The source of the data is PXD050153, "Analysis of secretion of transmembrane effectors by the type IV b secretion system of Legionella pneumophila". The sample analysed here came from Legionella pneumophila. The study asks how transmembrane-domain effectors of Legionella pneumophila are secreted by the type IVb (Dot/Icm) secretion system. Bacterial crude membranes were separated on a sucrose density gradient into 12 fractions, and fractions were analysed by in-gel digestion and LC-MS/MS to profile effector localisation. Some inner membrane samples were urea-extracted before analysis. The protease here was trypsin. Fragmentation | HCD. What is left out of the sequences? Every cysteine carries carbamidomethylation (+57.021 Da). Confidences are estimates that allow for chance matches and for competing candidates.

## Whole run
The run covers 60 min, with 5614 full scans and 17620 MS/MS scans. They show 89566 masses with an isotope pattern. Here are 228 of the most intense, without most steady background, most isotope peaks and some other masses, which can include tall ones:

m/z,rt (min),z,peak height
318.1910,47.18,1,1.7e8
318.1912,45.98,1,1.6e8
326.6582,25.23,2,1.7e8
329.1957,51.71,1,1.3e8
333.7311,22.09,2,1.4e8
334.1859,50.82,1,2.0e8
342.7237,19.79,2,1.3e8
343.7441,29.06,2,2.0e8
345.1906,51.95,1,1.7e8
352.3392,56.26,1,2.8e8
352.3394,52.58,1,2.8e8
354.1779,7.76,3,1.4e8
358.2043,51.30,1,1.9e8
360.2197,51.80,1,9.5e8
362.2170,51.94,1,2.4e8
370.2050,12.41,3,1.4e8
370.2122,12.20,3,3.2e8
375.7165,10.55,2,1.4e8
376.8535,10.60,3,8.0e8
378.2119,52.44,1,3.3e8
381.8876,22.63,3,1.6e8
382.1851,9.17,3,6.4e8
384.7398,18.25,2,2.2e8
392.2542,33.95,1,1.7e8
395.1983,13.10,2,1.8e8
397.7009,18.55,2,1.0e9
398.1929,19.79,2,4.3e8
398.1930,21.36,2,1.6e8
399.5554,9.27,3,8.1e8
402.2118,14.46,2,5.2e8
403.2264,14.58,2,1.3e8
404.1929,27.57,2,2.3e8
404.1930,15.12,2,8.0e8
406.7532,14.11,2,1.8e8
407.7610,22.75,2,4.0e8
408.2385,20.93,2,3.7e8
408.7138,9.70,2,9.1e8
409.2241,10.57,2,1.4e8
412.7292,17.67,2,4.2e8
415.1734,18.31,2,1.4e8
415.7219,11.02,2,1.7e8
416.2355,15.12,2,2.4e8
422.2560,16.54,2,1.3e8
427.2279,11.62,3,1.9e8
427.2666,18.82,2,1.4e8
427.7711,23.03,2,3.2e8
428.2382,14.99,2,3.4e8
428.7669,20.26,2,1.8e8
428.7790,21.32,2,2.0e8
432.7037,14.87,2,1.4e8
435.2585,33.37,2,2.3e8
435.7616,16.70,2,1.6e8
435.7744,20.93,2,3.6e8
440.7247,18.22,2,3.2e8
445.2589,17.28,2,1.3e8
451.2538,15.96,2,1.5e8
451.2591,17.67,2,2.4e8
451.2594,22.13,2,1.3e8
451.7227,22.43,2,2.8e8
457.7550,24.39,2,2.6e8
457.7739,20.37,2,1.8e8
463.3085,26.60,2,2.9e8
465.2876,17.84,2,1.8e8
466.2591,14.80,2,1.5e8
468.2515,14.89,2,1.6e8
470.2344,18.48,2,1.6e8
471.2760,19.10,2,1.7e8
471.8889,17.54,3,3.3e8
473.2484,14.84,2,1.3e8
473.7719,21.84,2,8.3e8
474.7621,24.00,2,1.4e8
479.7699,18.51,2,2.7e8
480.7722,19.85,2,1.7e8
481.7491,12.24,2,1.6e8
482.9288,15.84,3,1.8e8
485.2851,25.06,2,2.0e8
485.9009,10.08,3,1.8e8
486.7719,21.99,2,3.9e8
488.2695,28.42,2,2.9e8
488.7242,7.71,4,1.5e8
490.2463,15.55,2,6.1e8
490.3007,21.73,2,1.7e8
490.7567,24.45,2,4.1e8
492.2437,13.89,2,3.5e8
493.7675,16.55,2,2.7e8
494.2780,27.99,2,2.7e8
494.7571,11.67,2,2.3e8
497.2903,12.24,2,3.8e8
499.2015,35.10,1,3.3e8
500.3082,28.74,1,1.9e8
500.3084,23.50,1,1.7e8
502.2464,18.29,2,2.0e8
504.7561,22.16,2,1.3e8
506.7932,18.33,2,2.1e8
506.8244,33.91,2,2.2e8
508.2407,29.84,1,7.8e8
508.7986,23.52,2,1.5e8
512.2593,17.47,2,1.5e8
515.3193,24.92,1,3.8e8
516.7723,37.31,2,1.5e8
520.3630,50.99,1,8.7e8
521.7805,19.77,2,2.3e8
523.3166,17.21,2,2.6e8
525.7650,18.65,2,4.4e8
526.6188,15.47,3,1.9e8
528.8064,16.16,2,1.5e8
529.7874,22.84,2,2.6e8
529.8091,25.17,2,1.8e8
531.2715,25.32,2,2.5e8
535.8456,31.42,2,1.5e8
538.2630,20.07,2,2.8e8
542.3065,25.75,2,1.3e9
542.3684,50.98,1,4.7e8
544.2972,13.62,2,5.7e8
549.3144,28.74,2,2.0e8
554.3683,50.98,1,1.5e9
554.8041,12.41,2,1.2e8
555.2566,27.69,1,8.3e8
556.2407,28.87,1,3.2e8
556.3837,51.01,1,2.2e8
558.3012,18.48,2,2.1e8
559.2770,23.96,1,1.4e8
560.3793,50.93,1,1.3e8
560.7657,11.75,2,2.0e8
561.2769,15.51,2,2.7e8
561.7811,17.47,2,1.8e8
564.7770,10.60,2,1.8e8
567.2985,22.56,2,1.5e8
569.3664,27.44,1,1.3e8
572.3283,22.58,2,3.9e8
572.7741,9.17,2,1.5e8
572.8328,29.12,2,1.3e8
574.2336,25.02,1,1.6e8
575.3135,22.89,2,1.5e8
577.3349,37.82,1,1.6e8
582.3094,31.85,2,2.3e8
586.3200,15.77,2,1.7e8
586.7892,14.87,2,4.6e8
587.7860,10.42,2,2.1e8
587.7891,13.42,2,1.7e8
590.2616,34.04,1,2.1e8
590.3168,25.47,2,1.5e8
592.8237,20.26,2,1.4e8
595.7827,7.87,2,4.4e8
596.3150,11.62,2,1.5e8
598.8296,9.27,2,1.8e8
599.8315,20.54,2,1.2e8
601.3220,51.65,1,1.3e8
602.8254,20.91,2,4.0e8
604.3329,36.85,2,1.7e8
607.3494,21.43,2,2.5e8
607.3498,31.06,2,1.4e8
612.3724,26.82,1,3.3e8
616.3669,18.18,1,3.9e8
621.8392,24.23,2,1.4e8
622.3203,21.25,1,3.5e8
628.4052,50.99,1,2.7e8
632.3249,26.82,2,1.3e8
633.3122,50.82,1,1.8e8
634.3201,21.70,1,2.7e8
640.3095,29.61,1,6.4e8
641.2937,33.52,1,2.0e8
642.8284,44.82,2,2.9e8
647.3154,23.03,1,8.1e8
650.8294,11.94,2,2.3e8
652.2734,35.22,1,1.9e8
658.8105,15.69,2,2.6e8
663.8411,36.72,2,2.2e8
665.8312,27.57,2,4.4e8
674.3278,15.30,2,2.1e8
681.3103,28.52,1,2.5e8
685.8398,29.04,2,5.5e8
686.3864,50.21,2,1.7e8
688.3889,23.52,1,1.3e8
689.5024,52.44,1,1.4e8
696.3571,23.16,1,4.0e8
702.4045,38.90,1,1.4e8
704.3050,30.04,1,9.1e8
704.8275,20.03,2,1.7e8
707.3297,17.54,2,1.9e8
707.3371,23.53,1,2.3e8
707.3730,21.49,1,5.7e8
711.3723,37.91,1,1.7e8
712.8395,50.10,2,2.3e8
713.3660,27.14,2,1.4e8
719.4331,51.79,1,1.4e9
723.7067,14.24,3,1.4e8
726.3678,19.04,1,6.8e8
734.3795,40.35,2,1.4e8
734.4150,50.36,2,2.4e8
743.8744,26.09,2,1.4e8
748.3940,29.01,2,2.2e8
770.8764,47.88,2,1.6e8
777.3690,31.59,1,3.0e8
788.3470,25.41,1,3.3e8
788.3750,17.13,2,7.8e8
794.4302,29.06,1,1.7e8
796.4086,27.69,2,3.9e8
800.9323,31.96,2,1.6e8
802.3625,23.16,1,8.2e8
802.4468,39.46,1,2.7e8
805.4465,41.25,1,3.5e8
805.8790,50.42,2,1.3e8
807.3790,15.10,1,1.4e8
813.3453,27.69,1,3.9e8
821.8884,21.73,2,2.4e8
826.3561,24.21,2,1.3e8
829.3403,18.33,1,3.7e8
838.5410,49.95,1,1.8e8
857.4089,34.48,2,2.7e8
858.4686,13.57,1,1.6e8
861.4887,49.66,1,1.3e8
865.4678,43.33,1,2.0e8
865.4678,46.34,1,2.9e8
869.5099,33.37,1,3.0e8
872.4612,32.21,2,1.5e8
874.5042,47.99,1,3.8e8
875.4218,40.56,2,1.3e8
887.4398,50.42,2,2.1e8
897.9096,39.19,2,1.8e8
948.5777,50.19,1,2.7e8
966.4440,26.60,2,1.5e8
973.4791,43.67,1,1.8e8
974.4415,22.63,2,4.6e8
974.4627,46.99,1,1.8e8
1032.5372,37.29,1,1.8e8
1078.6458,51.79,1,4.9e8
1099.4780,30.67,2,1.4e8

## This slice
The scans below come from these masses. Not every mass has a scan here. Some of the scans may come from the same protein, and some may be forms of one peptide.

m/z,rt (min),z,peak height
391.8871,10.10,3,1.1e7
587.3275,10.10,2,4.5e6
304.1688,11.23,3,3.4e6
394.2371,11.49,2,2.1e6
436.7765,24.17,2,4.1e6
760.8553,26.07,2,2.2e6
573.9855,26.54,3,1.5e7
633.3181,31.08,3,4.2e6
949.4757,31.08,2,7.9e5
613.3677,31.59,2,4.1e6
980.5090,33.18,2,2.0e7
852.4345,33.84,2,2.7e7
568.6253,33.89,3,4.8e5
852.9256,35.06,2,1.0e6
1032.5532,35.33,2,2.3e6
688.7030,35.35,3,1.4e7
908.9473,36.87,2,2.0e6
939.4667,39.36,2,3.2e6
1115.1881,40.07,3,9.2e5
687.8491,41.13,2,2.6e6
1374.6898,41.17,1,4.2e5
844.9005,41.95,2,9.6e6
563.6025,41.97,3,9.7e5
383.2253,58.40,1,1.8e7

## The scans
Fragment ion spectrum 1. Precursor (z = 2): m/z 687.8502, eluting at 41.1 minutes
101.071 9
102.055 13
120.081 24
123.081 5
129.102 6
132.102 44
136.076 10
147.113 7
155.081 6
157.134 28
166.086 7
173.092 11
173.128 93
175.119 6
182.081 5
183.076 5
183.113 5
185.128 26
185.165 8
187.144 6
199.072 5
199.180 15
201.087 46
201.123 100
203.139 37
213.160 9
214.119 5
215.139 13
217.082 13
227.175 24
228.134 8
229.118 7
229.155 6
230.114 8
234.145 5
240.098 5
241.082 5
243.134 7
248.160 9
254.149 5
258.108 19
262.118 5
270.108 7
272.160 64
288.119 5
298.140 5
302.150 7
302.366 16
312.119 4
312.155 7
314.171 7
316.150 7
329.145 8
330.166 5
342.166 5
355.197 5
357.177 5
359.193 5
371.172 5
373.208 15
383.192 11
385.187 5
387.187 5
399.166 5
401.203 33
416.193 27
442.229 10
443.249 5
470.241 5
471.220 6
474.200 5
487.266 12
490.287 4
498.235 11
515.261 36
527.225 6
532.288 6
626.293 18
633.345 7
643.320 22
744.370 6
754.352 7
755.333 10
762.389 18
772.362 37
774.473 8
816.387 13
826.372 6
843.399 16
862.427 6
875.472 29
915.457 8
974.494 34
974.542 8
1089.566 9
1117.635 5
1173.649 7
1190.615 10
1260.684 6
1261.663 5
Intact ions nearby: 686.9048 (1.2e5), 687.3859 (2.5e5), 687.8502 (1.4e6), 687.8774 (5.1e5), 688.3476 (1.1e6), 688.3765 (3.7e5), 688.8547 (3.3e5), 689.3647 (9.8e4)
Annotation: y1 (132.102), y2 (203.139), y9 (974.494), b2 (201.123), b3 (272.160), b4 (401.203), b8 (816.387), b9 (915.457), y2-H2O (185.128), y3-H2O (314.171), y4-H2O (442.229), b2-H2O (183.113), b3-H2O (254.149), b4-H2O (383.192), a2 (173.128), a4 (373.208), internal AEP (298.140), internal PGF (302.150), internal QEA (329.145), internal VQE (357.177), internal PGFN (416.193), internal NVQE (471.220), internal PGFNV (515.261), internal PGFNVQ (643.320), immonium Q (101.071), immonium E (102.055), immonium F (120.081)
Best candidate: SIAEPGFNVQEAL
Assignment confidence: firm, 99%
From: NADH-quinone oxidoreductase (JBJ86_04390, A0AAN5PEI8)

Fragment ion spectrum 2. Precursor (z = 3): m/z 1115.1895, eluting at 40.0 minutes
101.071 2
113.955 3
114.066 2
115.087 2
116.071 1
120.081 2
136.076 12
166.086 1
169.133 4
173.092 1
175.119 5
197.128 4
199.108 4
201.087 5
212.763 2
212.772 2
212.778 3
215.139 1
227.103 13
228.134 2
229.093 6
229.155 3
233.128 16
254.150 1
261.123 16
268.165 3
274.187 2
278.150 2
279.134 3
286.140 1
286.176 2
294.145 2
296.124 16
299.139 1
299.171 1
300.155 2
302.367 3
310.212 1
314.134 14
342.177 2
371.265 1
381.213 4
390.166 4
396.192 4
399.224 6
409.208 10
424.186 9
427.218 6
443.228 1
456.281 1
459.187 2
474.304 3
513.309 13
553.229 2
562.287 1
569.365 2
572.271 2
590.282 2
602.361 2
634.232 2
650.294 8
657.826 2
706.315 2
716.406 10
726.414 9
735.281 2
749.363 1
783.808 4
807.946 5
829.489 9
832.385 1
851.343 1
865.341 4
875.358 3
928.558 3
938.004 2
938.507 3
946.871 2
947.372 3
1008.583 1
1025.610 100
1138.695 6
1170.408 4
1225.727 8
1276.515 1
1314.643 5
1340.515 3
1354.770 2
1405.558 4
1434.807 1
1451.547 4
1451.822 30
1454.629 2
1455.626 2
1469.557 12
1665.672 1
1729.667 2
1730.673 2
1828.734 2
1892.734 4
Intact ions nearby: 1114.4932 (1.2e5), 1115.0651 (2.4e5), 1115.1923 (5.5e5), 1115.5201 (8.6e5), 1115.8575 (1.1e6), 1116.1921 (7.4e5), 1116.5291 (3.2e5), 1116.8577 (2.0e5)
Annotation: y1 (175.119), y2 (274.187), y4 (474.304), y5 (602.361), y6 (716.406), y7 (829.489), y8 (928.558), y9 (1025.610), y9++ (513.309), y10 (1138.695), y11 (1225.727), y12 (1354.770), y13 (1451.822), y13++ (726.414), y14++ (807.946), y16++ (938.004), b2 (201.087), b3 (300.155), b11 (1340.515), b12 (1469.557), b12++ (735.281), b13++ (783.808), b14 (1729.667), b14++ (865.341), b15 (1892.734), b15++ (946.871), y9-NH3 (1008.583), y13-NH3 (1434.807), b11-CH4SO (1276.515), b12-CH4SO (1405.558), b12-H2O (1451.547), b14-CH4SO (1665.672), b15-CH4SO (1828.734), a2 (173.092), internal PV-CO (169.133), internal PV (197.128), internal EP-CO (199.108), internal EP (227.103), internal IN (228.134), internal PY-CO (233.128), internal PY (261.123), internal PES-H2O (296.124), internal LPV (310.212), internal PES (314.134), internal YEP (390.166), internal PYY (424.186), internal PESL (427.218), internal INQS (443.228), internal YEPY (553.229), immonium Q (101.071), immonium Y (136.076), y16++ isotope (938.507), b15++ isotope (947.372), b14 isotope (1730.673)
Best candidate: EAVSM[Oxidation]TM[Oxidation]EHEYEPYYPESLPVINQSLVR
Assignment confidence: firm, 99%
From: NADH-quinone oxidoreductase (JBJ86_04390, A0AAN5PEI8)

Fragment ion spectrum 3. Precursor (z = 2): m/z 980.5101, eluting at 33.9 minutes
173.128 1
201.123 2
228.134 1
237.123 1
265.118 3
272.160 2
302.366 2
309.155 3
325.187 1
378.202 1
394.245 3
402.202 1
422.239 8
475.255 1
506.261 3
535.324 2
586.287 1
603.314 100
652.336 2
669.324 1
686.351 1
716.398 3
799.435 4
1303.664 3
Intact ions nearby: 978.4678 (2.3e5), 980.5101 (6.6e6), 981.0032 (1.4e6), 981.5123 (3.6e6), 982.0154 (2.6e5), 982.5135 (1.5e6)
Annotation: y12 (1303.664), y12++ (652.336)
Best candidate: AGKSIAEPGFNVQEALNSK
Assignment confidence: tentative, 50%
Alternative assignments: none of these, tentative, 50%
From: NADH-quinone oxidoreductase (JBJ86_04390, A0AAN5PEI8), if the peptide is right

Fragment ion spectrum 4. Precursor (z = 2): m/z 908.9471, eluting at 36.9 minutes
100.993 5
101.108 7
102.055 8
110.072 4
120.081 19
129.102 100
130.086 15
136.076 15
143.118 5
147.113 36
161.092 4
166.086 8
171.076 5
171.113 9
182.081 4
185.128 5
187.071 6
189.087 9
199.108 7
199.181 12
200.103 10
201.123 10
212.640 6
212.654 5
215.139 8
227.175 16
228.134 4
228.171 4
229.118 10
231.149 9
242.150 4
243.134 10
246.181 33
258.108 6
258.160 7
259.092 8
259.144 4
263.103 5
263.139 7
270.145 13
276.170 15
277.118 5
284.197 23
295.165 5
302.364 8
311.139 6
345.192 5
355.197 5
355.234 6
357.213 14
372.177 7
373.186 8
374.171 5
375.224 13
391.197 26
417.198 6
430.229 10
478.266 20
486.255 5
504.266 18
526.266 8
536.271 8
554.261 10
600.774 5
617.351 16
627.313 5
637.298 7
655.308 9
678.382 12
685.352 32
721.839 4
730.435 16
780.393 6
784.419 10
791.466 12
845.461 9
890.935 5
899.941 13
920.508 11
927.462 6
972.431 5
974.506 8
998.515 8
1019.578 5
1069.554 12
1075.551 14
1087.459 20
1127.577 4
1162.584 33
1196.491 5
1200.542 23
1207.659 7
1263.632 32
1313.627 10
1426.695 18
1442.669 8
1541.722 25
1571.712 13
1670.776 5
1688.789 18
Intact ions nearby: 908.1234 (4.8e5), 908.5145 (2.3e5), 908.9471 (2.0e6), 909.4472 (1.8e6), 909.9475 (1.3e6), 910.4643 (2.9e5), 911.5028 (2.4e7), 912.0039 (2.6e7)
Annotation: y1 (147.113), y2 (246.181), y3 (375.224), y4 (504.266), y5 (617.351), y6 (730.435), y7 (845.461), y8 (974.506), y9 (1075.551), y10 (1162.584), y11 (1263.632), y12 (1426.695), y13 (1541.722), y14 (1688.789), b2 (276.170), b3 (391.197), b4 (554.261), b5 (655.308), b8 (972.431), b9 (1087.459), b10 (1200.542), b10++ (600.774), b11 (1313.627), b12 (1442.669), b12++ (721.839), b13 (1571.712), b14 (1670.776), y1-H2O (129.102), y1-NH3 (130.086), y2-H2O (228.171), y3-H2O (357.213), y4-H2O (486.255), b2-H2O (258.160), b2-NH3 (259.144), b3-H2O (373.186), b3-NH3 (374.171), b5-H2O (637.298), a1 (101.108), a4 (526.266), a5 (627.313), precursor-H2O++ (899.941), internal TS-CO (161.092), internal TS-H2O (171.076), internal TS (189.087), internal IL-CO (199.181), internal DI-CO (201.123), internal LE-CO (215.139), internal IL (227.175), internal DI (229.118), internal LE (243.134), internal EE (259.092), internal FD (263.103), internal LEE (372.177), immonium E (102.055), immonium F (120.081), immonium Y (136.076)
Best candidate: KFDYTSTEDILEEVK
Assignment confidence: firm, 99%
From: NADH-quinone oxidoreductase (JBJ86_04390, A0AAN5PEI8)

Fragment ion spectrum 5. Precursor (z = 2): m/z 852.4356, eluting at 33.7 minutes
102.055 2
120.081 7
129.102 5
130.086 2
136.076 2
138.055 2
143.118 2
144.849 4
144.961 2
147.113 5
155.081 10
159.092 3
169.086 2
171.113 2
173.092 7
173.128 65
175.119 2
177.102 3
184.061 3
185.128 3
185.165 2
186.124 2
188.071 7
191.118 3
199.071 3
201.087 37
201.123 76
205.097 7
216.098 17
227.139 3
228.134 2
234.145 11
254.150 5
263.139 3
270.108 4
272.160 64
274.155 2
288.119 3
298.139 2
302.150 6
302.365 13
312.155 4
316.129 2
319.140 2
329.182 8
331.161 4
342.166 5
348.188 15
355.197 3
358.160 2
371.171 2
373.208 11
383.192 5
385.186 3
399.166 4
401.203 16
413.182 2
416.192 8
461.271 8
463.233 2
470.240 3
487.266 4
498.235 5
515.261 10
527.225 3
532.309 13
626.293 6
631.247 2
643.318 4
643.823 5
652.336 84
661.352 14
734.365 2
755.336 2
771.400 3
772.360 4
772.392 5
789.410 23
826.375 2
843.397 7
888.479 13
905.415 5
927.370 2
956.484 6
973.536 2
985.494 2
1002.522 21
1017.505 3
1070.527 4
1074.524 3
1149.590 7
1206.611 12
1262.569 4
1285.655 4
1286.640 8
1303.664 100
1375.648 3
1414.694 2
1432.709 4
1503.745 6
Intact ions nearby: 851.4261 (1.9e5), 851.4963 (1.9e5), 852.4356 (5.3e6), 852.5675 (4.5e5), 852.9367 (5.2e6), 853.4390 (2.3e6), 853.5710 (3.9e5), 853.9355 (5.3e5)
Relative to scan 1, this peptide measures about 329.17 Da heavier. Shared peaks include scan 1's b2, b3 and b4. Shifted by that mass: scan 1's y1 to 461.271 (y4 here), y2 to 532.309 (y5 here), y9 to 1303.664 (y12 here).
Annotation: y1 (147.113), y2 (234.145), y3 (348.188), y4 (461.271), y5 (532.309), y6 (661.352), y7 (789.410), y8 (888.479), y9 (1002.522), y10 (1149.590), y11 (1206.611), y12 (1303.664), y12++ (652.336), y13 (1432.709), y14 (1503.745), b2 (201.123), b3 (272.160), b4 (401.203), y1-H2O (129.102), y1-NH3 (130.086), y3-NH3 (331.161), y7-H2O (771.400), y9-NH3 (985.494), y12-H2O (1285.655), y12-NH3 (1286.640), y12-NH3++ (643.823), y13-H2O (1414.694), b3-H2O (254.150), b4-H2O (383.192), a2 (173.128), a4 (373.208), internal PG (155.081), internal AE-CO (173.092), internal GF-CO (177.102), internal IA (185.128), internal AE (201.087), internal GF (205.097), internal VQ (228.134), internal AEP (298.139), internal PGF (302.150), internal GFN (319.140), internal PGFN (416.192), internal PGFNV (515.261), internal PGFNVQ (643.318), immonium E (102.055), immonium F (120.081)
Best candidate: SIAEPGFNVQEALNSK
Assignment confidence: firm, 99%
From: NADH-quinone oxidoreductase (JBJ86_04390, A0AAN5PEI8)

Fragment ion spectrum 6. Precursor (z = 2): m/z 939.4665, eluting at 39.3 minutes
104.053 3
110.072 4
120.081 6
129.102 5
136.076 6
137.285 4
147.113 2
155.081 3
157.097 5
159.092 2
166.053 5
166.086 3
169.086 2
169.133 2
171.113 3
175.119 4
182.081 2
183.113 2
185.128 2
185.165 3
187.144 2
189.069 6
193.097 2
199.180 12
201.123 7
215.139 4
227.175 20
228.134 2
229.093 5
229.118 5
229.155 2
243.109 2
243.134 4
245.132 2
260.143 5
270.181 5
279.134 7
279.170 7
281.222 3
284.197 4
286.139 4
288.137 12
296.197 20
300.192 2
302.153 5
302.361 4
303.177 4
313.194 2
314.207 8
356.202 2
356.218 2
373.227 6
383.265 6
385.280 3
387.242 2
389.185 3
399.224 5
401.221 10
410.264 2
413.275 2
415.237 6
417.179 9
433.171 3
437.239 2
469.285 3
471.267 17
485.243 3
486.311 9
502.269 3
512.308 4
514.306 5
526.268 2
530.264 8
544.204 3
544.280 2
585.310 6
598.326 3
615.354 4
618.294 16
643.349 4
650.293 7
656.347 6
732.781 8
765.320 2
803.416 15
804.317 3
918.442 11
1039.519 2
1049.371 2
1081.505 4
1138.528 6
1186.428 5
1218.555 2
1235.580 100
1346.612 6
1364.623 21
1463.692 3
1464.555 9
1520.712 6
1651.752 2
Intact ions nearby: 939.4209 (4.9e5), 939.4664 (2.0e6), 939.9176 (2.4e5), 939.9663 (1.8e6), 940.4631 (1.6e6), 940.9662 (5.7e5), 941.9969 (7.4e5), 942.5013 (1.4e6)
Annotation: y1 (175.119), y3 (303.177), y5 (471.267), y6 (585.310), y7 (656.347), y8 (803.416), y9 (918.442), y10 (1081.505), y11 (1138.528), y12 (1235.580), y12++ (618.294), y13 (1364.623), y14 (1463.692), y15 (1520.712), y16 (1651.752), b2 (227.175), b4 (415.237), b5 (514.306), b6 (643.349), y4-H2O (356.202), y12-NH3 (1218.555), y13-H2O (1346.612), a2 (199.180), a4 (387.242), a5 (486.311), a6 (615.354), internal GV-CO (129.102), internal PG (155.081), internal GV (157.097), internal MG (189.069), internal VE-CO (201.123), internal VE (229.118), internal LM (245.132), internal GVE (286.139), internal MGV (288.137), internal LMG (302.153), internal LMGV (401.221), internal MGVE (417.179), internal PGYD (433.171), immonium M (104.053), immonium F (120.081), immonium Y (136.076)
Best candidate: LLMGVEPGYDFANPAGAR
Assignment confidence: firm, 99%
From: NADH-quinone oxidoreductase (JBJ86_04390, A0AAN5PEI8)

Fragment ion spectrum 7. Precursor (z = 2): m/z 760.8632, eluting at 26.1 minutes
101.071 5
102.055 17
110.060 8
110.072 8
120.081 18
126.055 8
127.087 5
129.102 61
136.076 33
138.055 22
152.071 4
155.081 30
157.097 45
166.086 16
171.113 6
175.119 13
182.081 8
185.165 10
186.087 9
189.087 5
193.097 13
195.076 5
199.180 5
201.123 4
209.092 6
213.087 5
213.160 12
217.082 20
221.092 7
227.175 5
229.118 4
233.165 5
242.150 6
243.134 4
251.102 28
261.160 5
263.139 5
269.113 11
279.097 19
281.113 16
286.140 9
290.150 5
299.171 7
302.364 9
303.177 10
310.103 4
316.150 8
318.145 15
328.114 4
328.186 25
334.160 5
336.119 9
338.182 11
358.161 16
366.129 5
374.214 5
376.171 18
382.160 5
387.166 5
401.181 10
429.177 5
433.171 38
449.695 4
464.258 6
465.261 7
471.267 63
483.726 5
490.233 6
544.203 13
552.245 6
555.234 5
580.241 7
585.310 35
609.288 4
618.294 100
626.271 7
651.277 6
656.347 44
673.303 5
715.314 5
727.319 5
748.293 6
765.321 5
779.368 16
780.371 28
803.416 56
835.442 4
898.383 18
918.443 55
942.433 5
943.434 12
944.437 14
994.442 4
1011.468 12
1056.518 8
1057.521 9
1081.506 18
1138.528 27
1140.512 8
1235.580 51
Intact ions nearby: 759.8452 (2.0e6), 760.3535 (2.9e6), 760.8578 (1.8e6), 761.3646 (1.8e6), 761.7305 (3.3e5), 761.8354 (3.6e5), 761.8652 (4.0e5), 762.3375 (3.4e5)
Compared with scan 6, this peptide measures about 357.21 Da lighter. The peaks in common include scan 6's y6, y7, y8, y9, y10, y11, y12 and y12++. Shifted by that mass: scan 6's b5 to 157.097 (b2 here), b6 to 286.140 (b3 here).
Annotation: y1 (175.119), y3 (303.177), y4 (374.214), y5 (471.267), y6 (585.310), y7 (656.347), y8 (803.416), y9 (918.443), y10 (1081.506), y11 (1138.528), y12 (1235.580), y12++ (618.294), b2 (157.097), b3 (286.140), y12-H2O++ (609.288), a2 (129.102), internal PG-CO (127.087), internal PG (155.081), internal AN (186.087), internal GY-CO (193.097), internal VE-CO (201.123), internal GY (221.092), internal VE (229.118), internal YD-CO (251.102), internal YD (279.097), internal PGY (318.145), internal GYD (336.119), internal PGYD (433.171), internal PGYDF (580.241), internal PGYDFA (651.277), immonium E (102.055), immonium F (120.081), immonium Y (136.076)
Best candidate: GVEPGYDFANPAGAR
Assignment confidence: firm, 99%
From: NADH-quinone oxidoreductase (JBJ86_04390, A0AAN5PEI8)

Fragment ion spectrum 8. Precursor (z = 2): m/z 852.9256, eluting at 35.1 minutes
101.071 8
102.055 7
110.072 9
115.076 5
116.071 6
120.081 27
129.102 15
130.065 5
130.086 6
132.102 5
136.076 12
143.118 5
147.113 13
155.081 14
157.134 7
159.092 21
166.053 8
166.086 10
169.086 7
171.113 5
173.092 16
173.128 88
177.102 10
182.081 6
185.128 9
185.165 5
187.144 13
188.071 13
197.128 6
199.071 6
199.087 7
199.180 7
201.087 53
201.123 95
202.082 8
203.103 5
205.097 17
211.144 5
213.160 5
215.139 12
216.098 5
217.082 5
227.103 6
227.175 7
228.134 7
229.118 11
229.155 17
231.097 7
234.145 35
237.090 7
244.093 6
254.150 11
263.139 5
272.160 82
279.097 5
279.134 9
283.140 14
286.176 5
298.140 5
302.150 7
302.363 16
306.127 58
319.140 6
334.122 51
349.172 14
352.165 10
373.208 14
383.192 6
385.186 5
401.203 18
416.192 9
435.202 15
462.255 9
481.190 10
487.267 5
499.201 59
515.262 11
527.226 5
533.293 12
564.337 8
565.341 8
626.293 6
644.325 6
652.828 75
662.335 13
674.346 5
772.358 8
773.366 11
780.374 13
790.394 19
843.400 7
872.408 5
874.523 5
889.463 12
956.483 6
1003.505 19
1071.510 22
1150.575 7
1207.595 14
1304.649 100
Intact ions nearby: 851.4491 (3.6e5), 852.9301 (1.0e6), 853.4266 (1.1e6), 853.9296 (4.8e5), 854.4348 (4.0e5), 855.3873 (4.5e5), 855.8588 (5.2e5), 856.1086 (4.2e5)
Compared with scan 5, this peptide measures about 0.98 Da heavier. Recurring here: scan 5's b2, b3, b4, y1 and y2. Moved by the same mass: scan 5's y3 to 349.172, y4 to 462.255, y5 to 533.293, y6 to 662.335, y7 to 790.394.
Annotation: y1 (147.113), y2 (234.145), y3 (349.172), y4 (462.255), y5 (533.293), y6 (662.335), y7 (790.394), y8 (889.463), y9 (1003.505), y10 (1150.575), y11 (1207.595), y12 (1304.649), y12++ (652.828), b2 (201.123), b3 (272.160), b4 (401.203), y1-H2O (129.102), y1-NH3 (130.086), y6-H2O (644.325), y7-NH3 (773.366), b3-H2O (254.150), b4-H2O (383.192), a2 (173.128), a4 (373.208), internal PG (155.081), internal IA-CO (157.134), internal AE-CO (173.092), internal GF-CO (177.102), internal IA (185.128), internal AE (201.087), internal GF (205.097), internal EP (227.103), internal VQ (228.134), internal LN[Deamidated] (229.118), internal AEP (298.140), internal PGF (302.150), internal GFN (319.140), internal PGFN (416.192), internal PGFNV (515.262), immonium Q (101.071), immonium E (102.055), immonium F (120.081)
Best candidate: SIAEPGFNVQEALN[Deamidated]SK
Assignment confidence: firm, 99%
From: NADH-quinone oxidoreductase (JBJ86_04390, A0AAN5PEI8)

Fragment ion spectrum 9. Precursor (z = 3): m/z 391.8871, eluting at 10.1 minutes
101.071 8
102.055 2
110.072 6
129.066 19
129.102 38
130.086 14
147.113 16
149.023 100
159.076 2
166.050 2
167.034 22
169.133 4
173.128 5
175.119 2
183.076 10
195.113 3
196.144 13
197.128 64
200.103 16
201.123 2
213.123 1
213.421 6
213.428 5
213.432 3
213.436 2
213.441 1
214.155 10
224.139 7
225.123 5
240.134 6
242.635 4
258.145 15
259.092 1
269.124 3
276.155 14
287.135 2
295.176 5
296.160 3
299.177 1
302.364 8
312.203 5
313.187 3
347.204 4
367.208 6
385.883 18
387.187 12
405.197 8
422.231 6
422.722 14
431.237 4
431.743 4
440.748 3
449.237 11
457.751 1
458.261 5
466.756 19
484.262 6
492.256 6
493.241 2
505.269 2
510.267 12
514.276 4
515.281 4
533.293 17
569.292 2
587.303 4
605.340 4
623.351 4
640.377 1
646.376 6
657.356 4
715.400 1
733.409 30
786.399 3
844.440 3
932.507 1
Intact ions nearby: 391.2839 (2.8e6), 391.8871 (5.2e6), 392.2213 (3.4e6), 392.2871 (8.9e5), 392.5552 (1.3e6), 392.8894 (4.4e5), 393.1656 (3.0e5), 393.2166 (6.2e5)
Annotation: y1 (147.113), y2 (276.155), y3 (405.197), y4 (533.293), y5 (646.376), y6 (733.409), y6++ (367.208), y7++ (431.237), y8 (932.507), y8++ (466.756), b3 (313.187), b9++ (514.276), y1-H2O (129.102), y1-NH3 (130.086), y2-H2O (258.145), y3-H2O (387.187), y4-H2O (515.281), y6-H2O (715.400), y7-NH3 (844.440), y7-H2O++ (422.231), y7-NH3++ (422.722), y8-H2O++ (457.751), b2-H2O (224.139), b2-NH3 (225.123), b3-H2O (295.176), b3-NH3 (296.160), b5-H2O (510.267), b6-H2O (623.351), b8-H2O++ (440.748), b9-H2O++ (505.269), a1 (101.071), a2 (214.155), precursor-H2O+++ (385.883), internal SL-CO (173.128), internal AQ (200.103), internal SL (201.123), internal EE (259.092), internal AQS-H2O (269.124), internal AQS (287.135), internal SLKE (458.261), immonium E (102.055), y7++ isotope (431.743)
Best candidate: QIAQSLKEEK
Assignment confidence: firm, 99%
From: NADH-quinone oxidoreductase (JBJ86_04390, A0AAN5PEI8)

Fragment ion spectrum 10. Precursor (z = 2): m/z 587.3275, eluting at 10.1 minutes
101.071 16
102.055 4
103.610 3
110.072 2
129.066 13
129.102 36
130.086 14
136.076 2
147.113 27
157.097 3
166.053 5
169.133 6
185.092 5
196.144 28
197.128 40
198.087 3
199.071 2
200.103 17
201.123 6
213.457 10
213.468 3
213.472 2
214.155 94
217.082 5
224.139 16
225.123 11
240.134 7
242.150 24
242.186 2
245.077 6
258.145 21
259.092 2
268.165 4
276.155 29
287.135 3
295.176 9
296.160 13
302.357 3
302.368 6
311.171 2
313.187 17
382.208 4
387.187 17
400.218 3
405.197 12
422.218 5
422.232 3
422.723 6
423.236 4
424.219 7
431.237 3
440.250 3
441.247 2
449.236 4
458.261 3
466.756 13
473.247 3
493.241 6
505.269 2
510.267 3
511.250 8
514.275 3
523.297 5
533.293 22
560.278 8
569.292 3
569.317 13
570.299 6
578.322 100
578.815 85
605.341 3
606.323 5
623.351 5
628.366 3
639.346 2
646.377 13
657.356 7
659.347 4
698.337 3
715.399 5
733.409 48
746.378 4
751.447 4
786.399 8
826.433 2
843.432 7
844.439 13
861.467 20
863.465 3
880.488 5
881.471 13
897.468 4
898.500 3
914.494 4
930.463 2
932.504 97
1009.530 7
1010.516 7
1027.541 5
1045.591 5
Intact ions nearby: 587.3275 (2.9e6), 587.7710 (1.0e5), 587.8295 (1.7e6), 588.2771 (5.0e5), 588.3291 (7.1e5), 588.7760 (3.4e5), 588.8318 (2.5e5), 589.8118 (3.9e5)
Same neutral mass as scan 9, in a different charge state and at about the same time. Shared peaks include scan 9's y2, y3, y4, y5, y6, y7++, y8 and y8++.
Annotation: y1 (147.113), y2 (276.155), y3 (405.197), y4 (533.293), y5 (646.377), y6 (733.409), y7 (861.467), y7++ (431.237), y8 (932.504), y8++ (466.756), y9 (1045.591), y9++ (523.297), b2 (242.150), b3 (313.187), b4 (441.247), b8 (898.500), b9 (1027.541), b9++ (514.275), y1-H2O (129.102), y1-NH3 (130.086), y2-H2O (258.145), y3-H2O (387.187), y5-H2O (628.366), y6-H2O (715.399), y7-NH3 (844.439), y7-H2O++ (422.232), y7-NH3++ (422.723), y8-H2O (914.494), b2-H2O (224.139), b2-NH3 (225.123), b3-H2O (295.176), b3-NH3 (296.160), b4-H2O (423.236), b4-NH3 (424.219), b5-H2O (510.267), b5-NH3 (511.250), b6-H2O (623.351), b7-H2O (751.447), b8-H2O (880.488), b8-NH3 (881.471), b9-H2O (1009.530), b9-NH3 (1010.516), b9-H2O++ (505.269), a1 (101.071), a2 (214.155), precursor-H2O++ (578.322), precursor-NH3++ (578.815), internal AQ (200.103), internal SL (201.123), internal LK (242.186), internal EE (259.092), internal AQS (287.135), internal IAQS (400.218), internal SLKE (458.261), immonium E (102.055)
Best candidate: QIAQSLKEEK
Assignment confidence: firm, 99%
From: NADH-quinone oxidoreductase (JBJ86_04390, A0AAN5PEI8)

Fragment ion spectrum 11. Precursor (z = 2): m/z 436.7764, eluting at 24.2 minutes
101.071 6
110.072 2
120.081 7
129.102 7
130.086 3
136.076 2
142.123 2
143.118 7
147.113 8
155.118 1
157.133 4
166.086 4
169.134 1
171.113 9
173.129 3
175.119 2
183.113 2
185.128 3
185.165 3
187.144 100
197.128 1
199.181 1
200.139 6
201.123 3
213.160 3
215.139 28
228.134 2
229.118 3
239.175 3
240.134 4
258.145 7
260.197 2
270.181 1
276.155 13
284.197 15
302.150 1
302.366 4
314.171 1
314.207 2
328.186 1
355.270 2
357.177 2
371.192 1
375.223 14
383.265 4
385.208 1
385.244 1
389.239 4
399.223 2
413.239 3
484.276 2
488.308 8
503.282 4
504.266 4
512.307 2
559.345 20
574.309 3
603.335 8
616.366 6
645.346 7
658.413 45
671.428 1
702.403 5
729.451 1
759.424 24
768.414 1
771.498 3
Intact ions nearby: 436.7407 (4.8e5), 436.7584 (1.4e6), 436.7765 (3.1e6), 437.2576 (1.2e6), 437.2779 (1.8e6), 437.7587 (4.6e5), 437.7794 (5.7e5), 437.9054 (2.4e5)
Annotation: y1 (147.113), y2 (276.155), y3 (375.223), y4 (488.308), y5 (559.345), y6 (658.413), y7 (771.498), b2 (215.139), b3 (314.207), b4 (385.244), y1-H2O (129.102), y1-NH3 (130.086), y2-H2O (258.145), b2-H2O (197.128), a2 (187.144), internal VA-CO (143.118), internal AI-CO (157.133), internal VA (171.113), internal AI (185.128), internal LV-CO (185.165), internal VQ[Deamidated]-CO (201.123), internal LV (213.160), internal VQ[Deamidated] (229.118), internal LVA (284.197), internal VAIV (383.265), internal AIVQ[Deamidated] (413.239)
Best candidate: TLVAIVQ[Deamidated]K
Assignment confidence: firm, 99%
From: NADH-quinone oxidoreductase (JBJ86_04390, A0AAN5PEI8)

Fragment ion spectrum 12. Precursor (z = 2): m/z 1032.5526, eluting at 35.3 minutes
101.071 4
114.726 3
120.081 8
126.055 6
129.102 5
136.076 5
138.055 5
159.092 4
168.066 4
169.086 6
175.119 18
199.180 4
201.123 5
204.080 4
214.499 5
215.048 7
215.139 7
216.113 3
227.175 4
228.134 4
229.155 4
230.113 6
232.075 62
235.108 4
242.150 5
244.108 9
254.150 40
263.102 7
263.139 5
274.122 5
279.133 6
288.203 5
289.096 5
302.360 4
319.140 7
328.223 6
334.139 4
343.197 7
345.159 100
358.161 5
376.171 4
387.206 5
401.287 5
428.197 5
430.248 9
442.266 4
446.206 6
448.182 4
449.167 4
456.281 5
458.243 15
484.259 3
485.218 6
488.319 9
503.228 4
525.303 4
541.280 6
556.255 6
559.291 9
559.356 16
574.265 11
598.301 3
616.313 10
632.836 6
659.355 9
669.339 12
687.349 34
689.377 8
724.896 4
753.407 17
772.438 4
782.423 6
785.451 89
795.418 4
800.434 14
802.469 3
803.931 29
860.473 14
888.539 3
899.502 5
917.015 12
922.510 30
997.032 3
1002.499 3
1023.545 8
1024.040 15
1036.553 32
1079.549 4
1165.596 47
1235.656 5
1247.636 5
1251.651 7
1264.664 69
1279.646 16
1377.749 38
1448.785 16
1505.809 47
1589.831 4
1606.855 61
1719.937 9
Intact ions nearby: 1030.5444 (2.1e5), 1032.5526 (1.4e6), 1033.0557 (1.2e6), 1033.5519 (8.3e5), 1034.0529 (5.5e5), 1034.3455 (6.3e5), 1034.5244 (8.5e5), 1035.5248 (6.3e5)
Annotation: y1 (175.119), y2 (288.203), y3 (401.287), y4 (488.319), y5 (559.356), y7 (785.451), y8 (922.510), y9 (1036.553), y10 (1165.596), y11 (1264.664), y11++ (632.836), y12 (1377.749), y12++ (689.377), y13 (1448.785), y13++ (724.896), y14 (1505.809), y14++ (753.407), y15 (1606.855), y15++ (803.931), y16 (1719.937), y16++ (860.473), y17++ (917.015), y18++ (997.032), b2 (232.075), b3 (345.159), b4 (458.243), b5 (559.291), b6 (616.313), b7 (687.349), b8 (800.434), b9 (899.502), b12 (1279.646), y11-NH3 (1247.636), y15-NH3 (1589.831), y15-NH3++ (795.418), b5-H2O (541.280), b6-H2O (598.301), b7-H2O (669.339), b8-H2O (782.423), a2 (204.080), a4 (430.248), a7 (659.355), a8 (772.438), a12 (1251.651), precursor-H2O++ (1023.545), precursor-NH3++ (1024.040), internal LI-CO (199.180), internal SL (201.123), internal IT (215.139), internal LI (227.175), internal TGA (230.113), internal GAI (242.150), internal CL (274.122), internal LIT (328.223), internal ITGA (343.197), internal CLI (387.206)
Best candidate: ACLITGAIVENHPEASLLR
Assignment confidence: firm, 99%
From: NADH-quinone oxidoreductase (JBJ86_04390, A0AAN5PEI8)

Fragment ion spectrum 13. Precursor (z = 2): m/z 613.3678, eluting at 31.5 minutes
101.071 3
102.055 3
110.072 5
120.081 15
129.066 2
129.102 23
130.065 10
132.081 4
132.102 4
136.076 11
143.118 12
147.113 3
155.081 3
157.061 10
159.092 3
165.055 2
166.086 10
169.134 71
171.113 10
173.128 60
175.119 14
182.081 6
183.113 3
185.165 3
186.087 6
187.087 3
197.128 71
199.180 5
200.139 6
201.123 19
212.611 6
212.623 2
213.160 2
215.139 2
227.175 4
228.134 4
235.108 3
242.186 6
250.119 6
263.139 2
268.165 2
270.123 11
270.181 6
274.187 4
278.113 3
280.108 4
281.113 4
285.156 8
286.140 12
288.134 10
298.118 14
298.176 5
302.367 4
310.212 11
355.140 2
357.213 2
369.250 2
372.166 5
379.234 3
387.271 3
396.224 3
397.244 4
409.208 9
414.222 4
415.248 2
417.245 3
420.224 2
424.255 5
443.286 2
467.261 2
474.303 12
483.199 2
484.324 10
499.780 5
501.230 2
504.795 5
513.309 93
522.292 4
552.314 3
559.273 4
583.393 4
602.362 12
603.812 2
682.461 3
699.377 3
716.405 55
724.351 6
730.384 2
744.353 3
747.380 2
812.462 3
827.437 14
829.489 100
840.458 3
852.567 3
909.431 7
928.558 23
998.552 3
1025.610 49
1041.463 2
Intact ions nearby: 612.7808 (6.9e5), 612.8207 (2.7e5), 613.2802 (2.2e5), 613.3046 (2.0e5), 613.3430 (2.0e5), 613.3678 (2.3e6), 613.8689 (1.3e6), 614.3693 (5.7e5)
Compared with scan 2, the neutral mass is about 2117.83 Da lighter. Recurring here: scan 2's y2, y4, y5, y6, y7, y8, y9 and y9++.
Annotation: y1 (175.119), y2 (274.187), y3 (387.271), y4 (474.303), y5 (602.362), y6 (716.405), y7 (829.489), y7++ (415.248), y8 (928.558), y9 (1025.610), y9++ (513.309), b2 (201.123), b3 (298.176), b4 (397.244), y6-NH3 (699.377), y7-NH3 (812.462), y9-NH3++ (504.795), b2-H2O (183.113), b4-H2O (379.234), a2 (173.128), a3 (270.181), a4 (369.250), internal PV-CO (169.134), internal VI-CO (185.165), internal PV (197.128), internal IN-CO (200.139), internal VI (213.160), internal IN (228.134), internal LPV (310.212), internal PVIN (424.255), internal PVINQ (552.314), immonium Q (101.071)
Best candidate: SLPVINQSLVR
Assignment confidence: firm, 99%
From: NADH-quinone oxidoreductase (JBJ86_04390, A0AAN5PEI8)

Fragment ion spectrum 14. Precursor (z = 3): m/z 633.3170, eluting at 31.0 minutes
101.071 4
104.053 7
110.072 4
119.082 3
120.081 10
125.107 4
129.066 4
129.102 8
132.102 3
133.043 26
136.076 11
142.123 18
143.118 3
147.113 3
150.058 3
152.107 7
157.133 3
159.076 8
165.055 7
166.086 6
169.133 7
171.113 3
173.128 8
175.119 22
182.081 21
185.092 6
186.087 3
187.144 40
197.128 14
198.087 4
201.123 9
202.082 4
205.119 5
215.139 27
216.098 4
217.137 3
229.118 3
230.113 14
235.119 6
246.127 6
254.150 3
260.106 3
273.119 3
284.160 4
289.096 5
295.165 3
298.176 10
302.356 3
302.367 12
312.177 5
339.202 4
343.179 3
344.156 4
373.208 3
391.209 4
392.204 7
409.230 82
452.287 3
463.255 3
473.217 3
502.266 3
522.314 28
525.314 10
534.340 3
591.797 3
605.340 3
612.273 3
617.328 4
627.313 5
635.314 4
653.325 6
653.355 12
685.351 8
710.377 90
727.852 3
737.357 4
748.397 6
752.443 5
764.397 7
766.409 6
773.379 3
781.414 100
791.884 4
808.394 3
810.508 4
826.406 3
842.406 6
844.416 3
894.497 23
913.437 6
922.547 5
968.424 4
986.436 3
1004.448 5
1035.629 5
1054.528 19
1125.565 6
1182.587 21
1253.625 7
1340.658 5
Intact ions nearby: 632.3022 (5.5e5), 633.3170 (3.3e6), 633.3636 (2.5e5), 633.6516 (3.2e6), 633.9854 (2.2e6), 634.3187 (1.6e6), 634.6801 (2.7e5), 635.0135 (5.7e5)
Annotation: y1 (175.119), y2 (312.177), y3 (409.230), y3++ (205.119), y4 (522.314), y5 (653.355), y6 (710.377), y7 (781.414), y7++ (391.209), y8 (894.497), y9 (1054.528), y10 (1125.565), y11 (1182.587), y11++ (591.797), y12 (1253.625), y12++ (627.313), y13 (1340.658), y14++ (727.852), y16++ (791.884), y17++ (842.406), b2 (215.139), b4 (373.208), b9 (773.379), b10 (844.416), b11 (1004.448), y3-NH3 (392.204), b2-H2O (197.128), b3-H2O (298.176), b10-H2O (826.406), b11-H2O (986.436), a2 (187.144), internal GA-CO (101.071), internal GA (129.066), internal TG (159.076), internal AN (186.087), internal SAG-H2O (198.087), internal NS (202.082), internal SAG (216.098), internal TGA (230.113), internal PH (235.119), internal AGM (260.106), internal ANS (273.119), internal GAC (289.096), internal TGAN (344.156), immonium M (104.053), immonium H (110.072), immonium C(cam) (133.043)
Best candidate: LTTGANSAGACIAGMLPHR
Assignment confidence: firm, 99%
From: NADH-quinone oxidoreductase (JBJ86_04390, A0AAN5PEI8)

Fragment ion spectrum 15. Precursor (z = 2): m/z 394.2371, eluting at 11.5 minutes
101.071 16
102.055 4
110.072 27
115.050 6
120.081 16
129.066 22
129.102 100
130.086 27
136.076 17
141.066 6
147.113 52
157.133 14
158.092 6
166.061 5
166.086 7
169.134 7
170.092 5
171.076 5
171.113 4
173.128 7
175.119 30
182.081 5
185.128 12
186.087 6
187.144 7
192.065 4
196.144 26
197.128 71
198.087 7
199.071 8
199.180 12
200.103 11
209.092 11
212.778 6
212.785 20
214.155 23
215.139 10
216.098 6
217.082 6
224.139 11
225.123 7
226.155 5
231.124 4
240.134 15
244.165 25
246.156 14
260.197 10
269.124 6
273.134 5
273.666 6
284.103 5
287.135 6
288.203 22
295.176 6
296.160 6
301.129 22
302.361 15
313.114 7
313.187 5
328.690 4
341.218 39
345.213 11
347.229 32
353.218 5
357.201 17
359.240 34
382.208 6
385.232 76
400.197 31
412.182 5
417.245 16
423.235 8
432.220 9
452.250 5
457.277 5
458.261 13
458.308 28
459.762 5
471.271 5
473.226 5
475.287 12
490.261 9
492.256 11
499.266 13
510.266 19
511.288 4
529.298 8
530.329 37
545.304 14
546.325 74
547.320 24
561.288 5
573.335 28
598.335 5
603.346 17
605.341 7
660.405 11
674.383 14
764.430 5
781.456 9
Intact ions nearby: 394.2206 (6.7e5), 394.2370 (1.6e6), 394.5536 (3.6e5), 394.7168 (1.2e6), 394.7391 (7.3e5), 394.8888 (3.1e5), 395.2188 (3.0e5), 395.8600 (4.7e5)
Compared with scan 9, this peptide measures about 386.18 Da lighter. Recurring here: that scan's b3 and y1. Moved by the same mass, divided by the ion's charge: scan 9's y5 to 260.197 (y2 here), y6 to 347.229 (y3 here), y8 to 546.325 (y5 here), y8++ to 273.666 (y5++ here).
Annotation: y1 (147.113), y2 (260.197), y3 (347.229), y4 (475.287), y5 (546.325), y5++ (273.666), b3 (313.187), y1-H2O (129.102), y1-NH3 (130.086), y4-H2O (457.277), y4-NH3 (458.261), y5-NH3 (529.298), b2-H2O (224.139), b2-NH3 (225.123), b3-H2O (295.176), b3-NH3 (296.160), b4-H2O (423.235), b5-H2O (510.266), a1 (101.071), a2 (214.155), precursor-H2O++ (385.232), internal AQS-H2O (269.124), internal AQS (287.135)
Best candidate: QIAQSLK
Assignment confidence: firm, 99%
From: NADH-quinone oxidoreductase (JBJ86_04390, A0AAN5PEI8)

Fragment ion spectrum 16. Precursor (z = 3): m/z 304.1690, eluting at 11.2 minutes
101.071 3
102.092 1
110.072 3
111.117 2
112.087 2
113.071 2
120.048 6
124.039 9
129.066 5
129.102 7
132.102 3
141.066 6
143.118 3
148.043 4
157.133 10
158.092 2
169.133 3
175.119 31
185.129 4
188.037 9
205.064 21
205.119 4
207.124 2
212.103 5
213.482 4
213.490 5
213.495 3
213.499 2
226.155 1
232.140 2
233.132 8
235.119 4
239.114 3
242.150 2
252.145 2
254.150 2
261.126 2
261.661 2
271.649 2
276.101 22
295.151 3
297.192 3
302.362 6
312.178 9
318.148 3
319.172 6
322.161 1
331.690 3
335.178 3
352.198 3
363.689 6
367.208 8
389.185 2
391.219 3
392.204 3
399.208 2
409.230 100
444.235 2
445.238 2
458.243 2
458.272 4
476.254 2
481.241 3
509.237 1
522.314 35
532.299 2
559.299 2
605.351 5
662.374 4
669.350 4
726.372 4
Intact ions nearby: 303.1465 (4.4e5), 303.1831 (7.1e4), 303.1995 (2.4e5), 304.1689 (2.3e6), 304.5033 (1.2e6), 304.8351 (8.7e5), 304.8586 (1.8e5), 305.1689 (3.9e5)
Against scan 14, the neutral mass is about 987.44 Da lighter. Recurring here: that scan's y1, y2, y3, y3++ and y4.
Annotation: y1 (175.119), y2 (312.178), y3 (409.230), y3++ (205.119), y4 (522.314), y4++ (261.661), y5 (669.350), y5++ (335.178), y6 (726.372), y6++ (363.689), y7++ (399.208), b2 (185.129), b3 (242.150), b4 (389.185), y1-NH3 (158.092), y2-NH3 (295.151), y3-H2O (391.219), y3-NH3 (392.204), y5-CH4SO (605.351), y6-CH4SO (662.374), y6-CH4SO++ (331.690), y7-CH4SO++ (367.208), a2 (157.133), internal AG-CO (101.071), internal AG (129.066), internal GM[Oxidation] (205.064), internal PH-CO (207.124), internal M[Oxidation]L-CO (233.132), internal PH (235.119), internal M[Oxidation]L (261.126), internal AGM[Oxidation] (276.101), internal GM[Oxidation]L (318.148), immonium H (110.072), immonium R-NH3 (112.087)
Best candidate: IAGM[Oxidation]LPHR
Assignment confidence: firm, 99%
From: NADH-quinone oxidoreductase (JBJ86_04390, A0AAN5PEI8)

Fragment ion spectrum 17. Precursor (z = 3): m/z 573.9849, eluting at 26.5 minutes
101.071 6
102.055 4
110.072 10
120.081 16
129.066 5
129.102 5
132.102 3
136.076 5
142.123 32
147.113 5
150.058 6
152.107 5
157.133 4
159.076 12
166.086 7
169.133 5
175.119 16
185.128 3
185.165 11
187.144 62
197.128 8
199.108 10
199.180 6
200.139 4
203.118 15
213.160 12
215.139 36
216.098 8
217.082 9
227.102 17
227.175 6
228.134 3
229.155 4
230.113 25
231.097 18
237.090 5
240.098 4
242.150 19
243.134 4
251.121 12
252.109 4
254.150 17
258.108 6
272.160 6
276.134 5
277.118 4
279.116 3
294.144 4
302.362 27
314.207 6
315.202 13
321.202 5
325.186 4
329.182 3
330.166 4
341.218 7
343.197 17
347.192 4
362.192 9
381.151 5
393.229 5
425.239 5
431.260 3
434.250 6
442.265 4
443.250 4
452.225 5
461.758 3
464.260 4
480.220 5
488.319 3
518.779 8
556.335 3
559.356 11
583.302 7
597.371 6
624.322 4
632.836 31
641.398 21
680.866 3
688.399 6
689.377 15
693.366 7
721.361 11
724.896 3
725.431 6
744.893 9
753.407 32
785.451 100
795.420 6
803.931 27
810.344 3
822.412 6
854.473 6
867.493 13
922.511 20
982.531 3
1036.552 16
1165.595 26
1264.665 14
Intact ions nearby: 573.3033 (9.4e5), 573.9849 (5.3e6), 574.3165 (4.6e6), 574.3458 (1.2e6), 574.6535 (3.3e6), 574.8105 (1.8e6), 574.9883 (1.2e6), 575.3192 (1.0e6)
Compared with scan 12, the neutral mass is about 344.16 Da lighter. Recurring here: that scan's y9, y10, y11, y11++, y12++, y13++, y14++ and y15++. Moved by the same mass: that scan's b5 to 215.139 (b2 here), b6 to 272.160 (b3 here), b7 to 343.197 (b4 here).
Annotation: y1 (175.119), y4 (488.319), y5 (559.356), y6 (688.399), y7 (785.451), y7++ (393.229), y8 (922.511), y8++ (461.758), y9 (1036.552), y9++ (518.779), y10 (1165.595), y10++ (583.302), y11 (1264.665), y11++ (632.836), y12++ (689.377), y13++ (724.896), y14++ (753.407), y15++ (803.931), b2 (215.139), b3 (272.160), b4 (343.197), y11-NH3++ (624.322), y12-NH3++ (680.866), y14-NH3++ (744.893), y15-NH3++ (795.420), b2-H2O (197.128), b3-H2O (254.150), b4-H2O (325.186), a2 (187.144), a4 (315.202), internal GA-CO (101.071), internal GA (129.066), internal AI-CO (157.133), internal TG (159.076), internal AI (185.128), internal IV-CO (185.165), internal PE-CO (199.108), internal LL-CO (199.180), internal IV (213.160), internal PE (227.102), internal LL (227.175), internal TGA (230.113), internal GAI (242.150), internal NH (252.109), internal SLL (314.207), internal GAIV (341.218), internal ENH (381.151), internal VENH (480.220), immonium E (102.055), immonium H (110.072)
Best candidate: ITGAIVENHPEASLLR
Assignment confidence: firm, 99%
From: NADH-quinone oxidoreductase (JBJ86_04390, A0AAN5PEI8)

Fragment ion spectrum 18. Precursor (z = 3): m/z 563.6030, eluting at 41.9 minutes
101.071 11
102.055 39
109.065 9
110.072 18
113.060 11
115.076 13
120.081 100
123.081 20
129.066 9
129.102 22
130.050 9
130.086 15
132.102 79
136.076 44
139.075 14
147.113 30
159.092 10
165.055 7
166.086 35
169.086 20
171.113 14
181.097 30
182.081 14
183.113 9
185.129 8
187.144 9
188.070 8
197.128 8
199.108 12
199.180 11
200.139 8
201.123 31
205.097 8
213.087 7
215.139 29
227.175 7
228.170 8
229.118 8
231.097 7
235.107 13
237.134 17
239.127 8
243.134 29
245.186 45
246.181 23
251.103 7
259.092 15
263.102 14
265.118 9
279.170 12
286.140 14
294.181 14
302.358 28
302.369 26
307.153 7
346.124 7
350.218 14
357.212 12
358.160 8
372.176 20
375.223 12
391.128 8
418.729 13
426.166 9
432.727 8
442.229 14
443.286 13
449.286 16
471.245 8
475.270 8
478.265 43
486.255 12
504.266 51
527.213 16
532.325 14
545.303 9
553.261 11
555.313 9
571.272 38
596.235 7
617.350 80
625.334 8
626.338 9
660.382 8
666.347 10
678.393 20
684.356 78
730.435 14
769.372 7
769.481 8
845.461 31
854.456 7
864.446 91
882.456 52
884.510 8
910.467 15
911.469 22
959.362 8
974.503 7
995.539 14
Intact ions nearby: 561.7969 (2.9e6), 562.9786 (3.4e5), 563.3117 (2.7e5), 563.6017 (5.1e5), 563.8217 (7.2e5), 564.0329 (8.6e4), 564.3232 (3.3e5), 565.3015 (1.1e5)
Against scan 4, the neutral mass is about 128.09 Da lighter. Recurring here: that scan's y1, y2, y3, y4, y5, y6, y7 and y8. Moved by the same mass: scan 4's b3 to 263.102 (b2 here), b4 to 426.166 (b3 here), b5 to 527.213 (b4 here), b9 to 959.362 (b8 here).
Annotation: y1 (147.113), y2 (246.181), y3 (375.223), y4 (504.266), y5 (617.350), y6 (730.435), y7 (845.461), y8 (974.503), b2 (263.102), b3 (426.166), b4 (527.213), b8 (959.362), y1-H2O (129.102), y1-NH3 (130.086), y2-H2O (228.170), y3-H2O (357.212), y4-H2O (486.255), b5-H2O (596.235), a2 (235.107), internal TED (346.124), internal EDI (358.160), internal LEE (372.176), internal EDIL (471.245), immonium E (102.055), immonium F (120.081), immonium Y (136.076)
Best candidate: FDYTSTEDILEEVK
Assignment confidence: firm, 99%
From: NADH-quinone oxidoreductase (JBJ86_04390, A0AAN5PEI8)
Apparently also in the isolation window: HVIVTQVGDLFPSFK (3+, m/z 562.98): b2 (237.134), y2 (294.181), b3 (350.218), b4 (449.286), y4 (478.265), y5 (625.334), b6 (678.393), y8 (910.467)

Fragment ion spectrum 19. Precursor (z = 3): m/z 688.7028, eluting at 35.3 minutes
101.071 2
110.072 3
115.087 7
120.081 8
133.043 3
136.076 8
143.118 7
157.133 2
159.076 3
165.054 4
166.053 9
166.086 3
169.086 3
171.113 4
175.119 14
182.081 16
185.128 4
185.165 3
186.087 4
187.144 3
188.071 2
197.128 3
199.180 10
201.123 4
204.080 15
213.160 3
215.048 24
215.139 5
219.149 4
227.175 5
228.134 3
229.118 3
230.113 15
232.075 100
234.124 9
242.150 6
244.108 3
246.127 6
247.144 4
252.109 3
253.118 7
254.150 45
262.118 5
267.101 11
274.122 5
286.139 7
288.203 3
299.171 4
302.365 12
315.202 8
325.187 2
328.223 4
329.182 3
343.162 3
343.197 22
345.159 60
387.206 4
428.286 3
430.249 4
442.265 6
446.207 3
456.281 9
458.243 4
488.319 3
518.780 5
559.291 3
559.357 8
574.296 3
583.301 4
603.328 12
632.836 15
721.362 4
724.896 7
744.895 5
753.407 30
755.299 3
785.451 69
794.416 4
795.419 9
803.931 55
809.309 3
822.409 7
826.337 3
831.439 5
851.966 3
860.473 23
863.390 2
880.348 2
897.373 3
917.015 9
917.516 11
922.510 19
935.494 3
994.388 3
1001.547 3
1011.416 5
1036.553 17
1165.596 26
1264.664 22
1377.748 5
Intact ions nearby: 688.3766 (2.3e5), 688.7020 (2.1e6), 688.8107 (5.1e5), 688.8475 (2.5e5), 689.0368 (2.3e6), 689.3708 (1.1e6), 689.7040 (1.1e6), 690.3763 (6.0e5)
The same neutral mass as scan 12, at another charge and at about the same time. Shared peaks include scan 12's y11, y11++, y12, y13++, y14++, y15++, y16++ and y17++.
Annotation: y1 (175.119), y2 (288.203), y4 (488.319), y5 (559.357), y7 (785.451), y8 (922.510), y9 (1036.553), y9++ (518.780), y10 (1165.596), y10++ (583.301), y11 (1264.664), y11++ (632.836), y12 (1377.748), y13++ (724.896), y14++ (753.407), y15++ (803.931), y16++ (860.473), y17++ (917.015), b2 (232.075), b3 (345.159), b4 (458.243), b5 (559.291), y10-H2O++ (574.296), y14-NH3++ (744.895), y15-NH3++ (795.419), y16-NH3++ (851.966), a2 (204.080), a4 (430.249), internal AI-CO (157.133), internal TG (159.076), internal AI (185.128), internal IV-CO (185.165), internal IT-CO (187.144), internal IT-H2O (197.128), internal LI-CO (199.180), internal SL (201.123), internal IV (213.160), internal IT (215.139), internal LI (227.175), internal VE (229.118), internal TGA (230.113), internal GAI (242.150), internal CL-CO (246.127), internal NH (252.109), internal CL (274.122), internal LIT (328.223), internal VEN (343.162), internal ITGA (343.197), internal CLI (387.206), immonium H (110.072), immonium C(cam) (133.043), y17++ isotope (917.516)
Best candidate: ACLITGAIVENHPEASLLR
Assignment confidence: firm, 99%
From: NADH-quinone oxidoreductase (JBJ86_04390, A0AAN5PEI8)

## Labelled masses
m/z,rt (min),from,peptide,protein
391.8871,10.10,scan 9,QIAQSLKEEK,NADH-quinone oxidoreductase (A0AAN5PEI8)
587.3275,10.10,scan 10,QIAQSLKEEK,NADH-quinone oxidoreductase (A0AAN5PEI8)
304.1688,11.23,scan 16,IAGM[Oxidation]LPHR,NADH-quinone oxidoreductase (A0AAN5PEI8)
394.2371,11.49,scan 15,QIAQSLK,NADH-quinone oxidoreductase (A0AAN5PEI8)
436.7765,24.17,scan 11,TLVAIVQ[Deamidated]K,NADH-quinone oxidoreductase (A0AAN5PEI8)
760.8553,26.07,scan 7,GVEPGYDFANPAGAR,NADH-quinone oxidoreductase (A0AAN5PEI8)
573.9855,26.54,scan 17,ITGAIVENHPEASLLR,NADH-quinone oxidoreductase (A0AAN5PEI8)
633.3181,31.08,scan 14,LTTGANSAGACIAGMLPHR,NADH-quinone oxidoreductase (A0AAN5PEI8)
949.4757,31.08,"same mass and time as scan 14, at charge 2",LTTGANSAGACIAGMLPHR,NADH-quinone oxidoreductase (A0AAN5PEI8)
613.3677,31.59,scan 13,SLPVINQSLVR,NADH-quinone oxidoreductase (A0AAN5PEI8)
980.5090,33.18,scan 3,AGKSIAEPGFNVQEALNSK (only a guess),"NADH-quinone oxidoreductase (A0AAN5PEI8), if the peptide is right"
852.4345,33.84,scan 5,SIAEPGFNVQEALNSK,NADH-quinone oxidoreductase (A0AAN5PEI8)
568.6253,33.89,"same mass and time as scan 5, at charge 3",SIAEPGFNVQEALNSK,NADH-quinone oxidoreductase (A0AAN5PEI8)
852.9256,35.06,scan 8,SIAEPGFNVQEALN[Deamidated]SK,NADH-quinone oxidoreductase (A0AAN5PEI8)
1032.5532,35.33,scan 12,ACLITGAIVENHPEASLLR,NADH-quinone oxidoreductase (A0AAN5PEI8)
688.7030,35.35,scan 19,ACLITGAIVENHPEASLLR,NADH-quinone oxidoreductase (A0AAN5PEI8)
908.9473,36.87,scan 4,KFDYTSTEDILEEVK,NADH-quinone oxidoreductase (A0AAN5PEI8)
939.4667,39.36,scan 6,LLMGVEPGYDFANPAGAR,NADH-quinone oxidoreductase (A0AAN5PEI8)
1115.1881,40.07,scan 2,EAVSM[Oxidation]TM[Oxidation]EHEYEPYYPESLPVINQSLVR,NADH-quinone oxidoreductase (A0AAN5PEI8)
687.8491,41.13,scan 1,SIAEPGFNVQEAL,NADH-quinone oxidoreductase (A0AAN5PEI8)
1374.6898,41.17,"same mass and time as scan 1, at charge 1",SIAEPGFNVQEAL,NADH-quinone oxidoreductase (A0AAN5PEI8)
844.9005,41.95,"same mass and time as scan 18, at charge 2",FDYTSTEDILEEVK,NADH-quinone oxidoreductase (A0AAN5PEI8)
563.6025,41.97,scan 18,FDYTSTEDILEEVK,NADH-quinone oxidoreductase (A0AAN5PEI8)
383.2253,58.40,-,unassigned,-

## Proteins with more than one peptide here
- Scans 1, 2, 4, 5, 6, 7, 8, 9, 10, 11, 12, 13, 14, 15, 16, 17, 18 and 19: 15 peptides of NADH-quinone oxidoreductase (JBJ86_04390, A0AAN5PEI8). These scans cover residues 464-500, 509-527, 533-548, 553-570 and 648-690 of its 783 residues. Scan 3 may belong here too.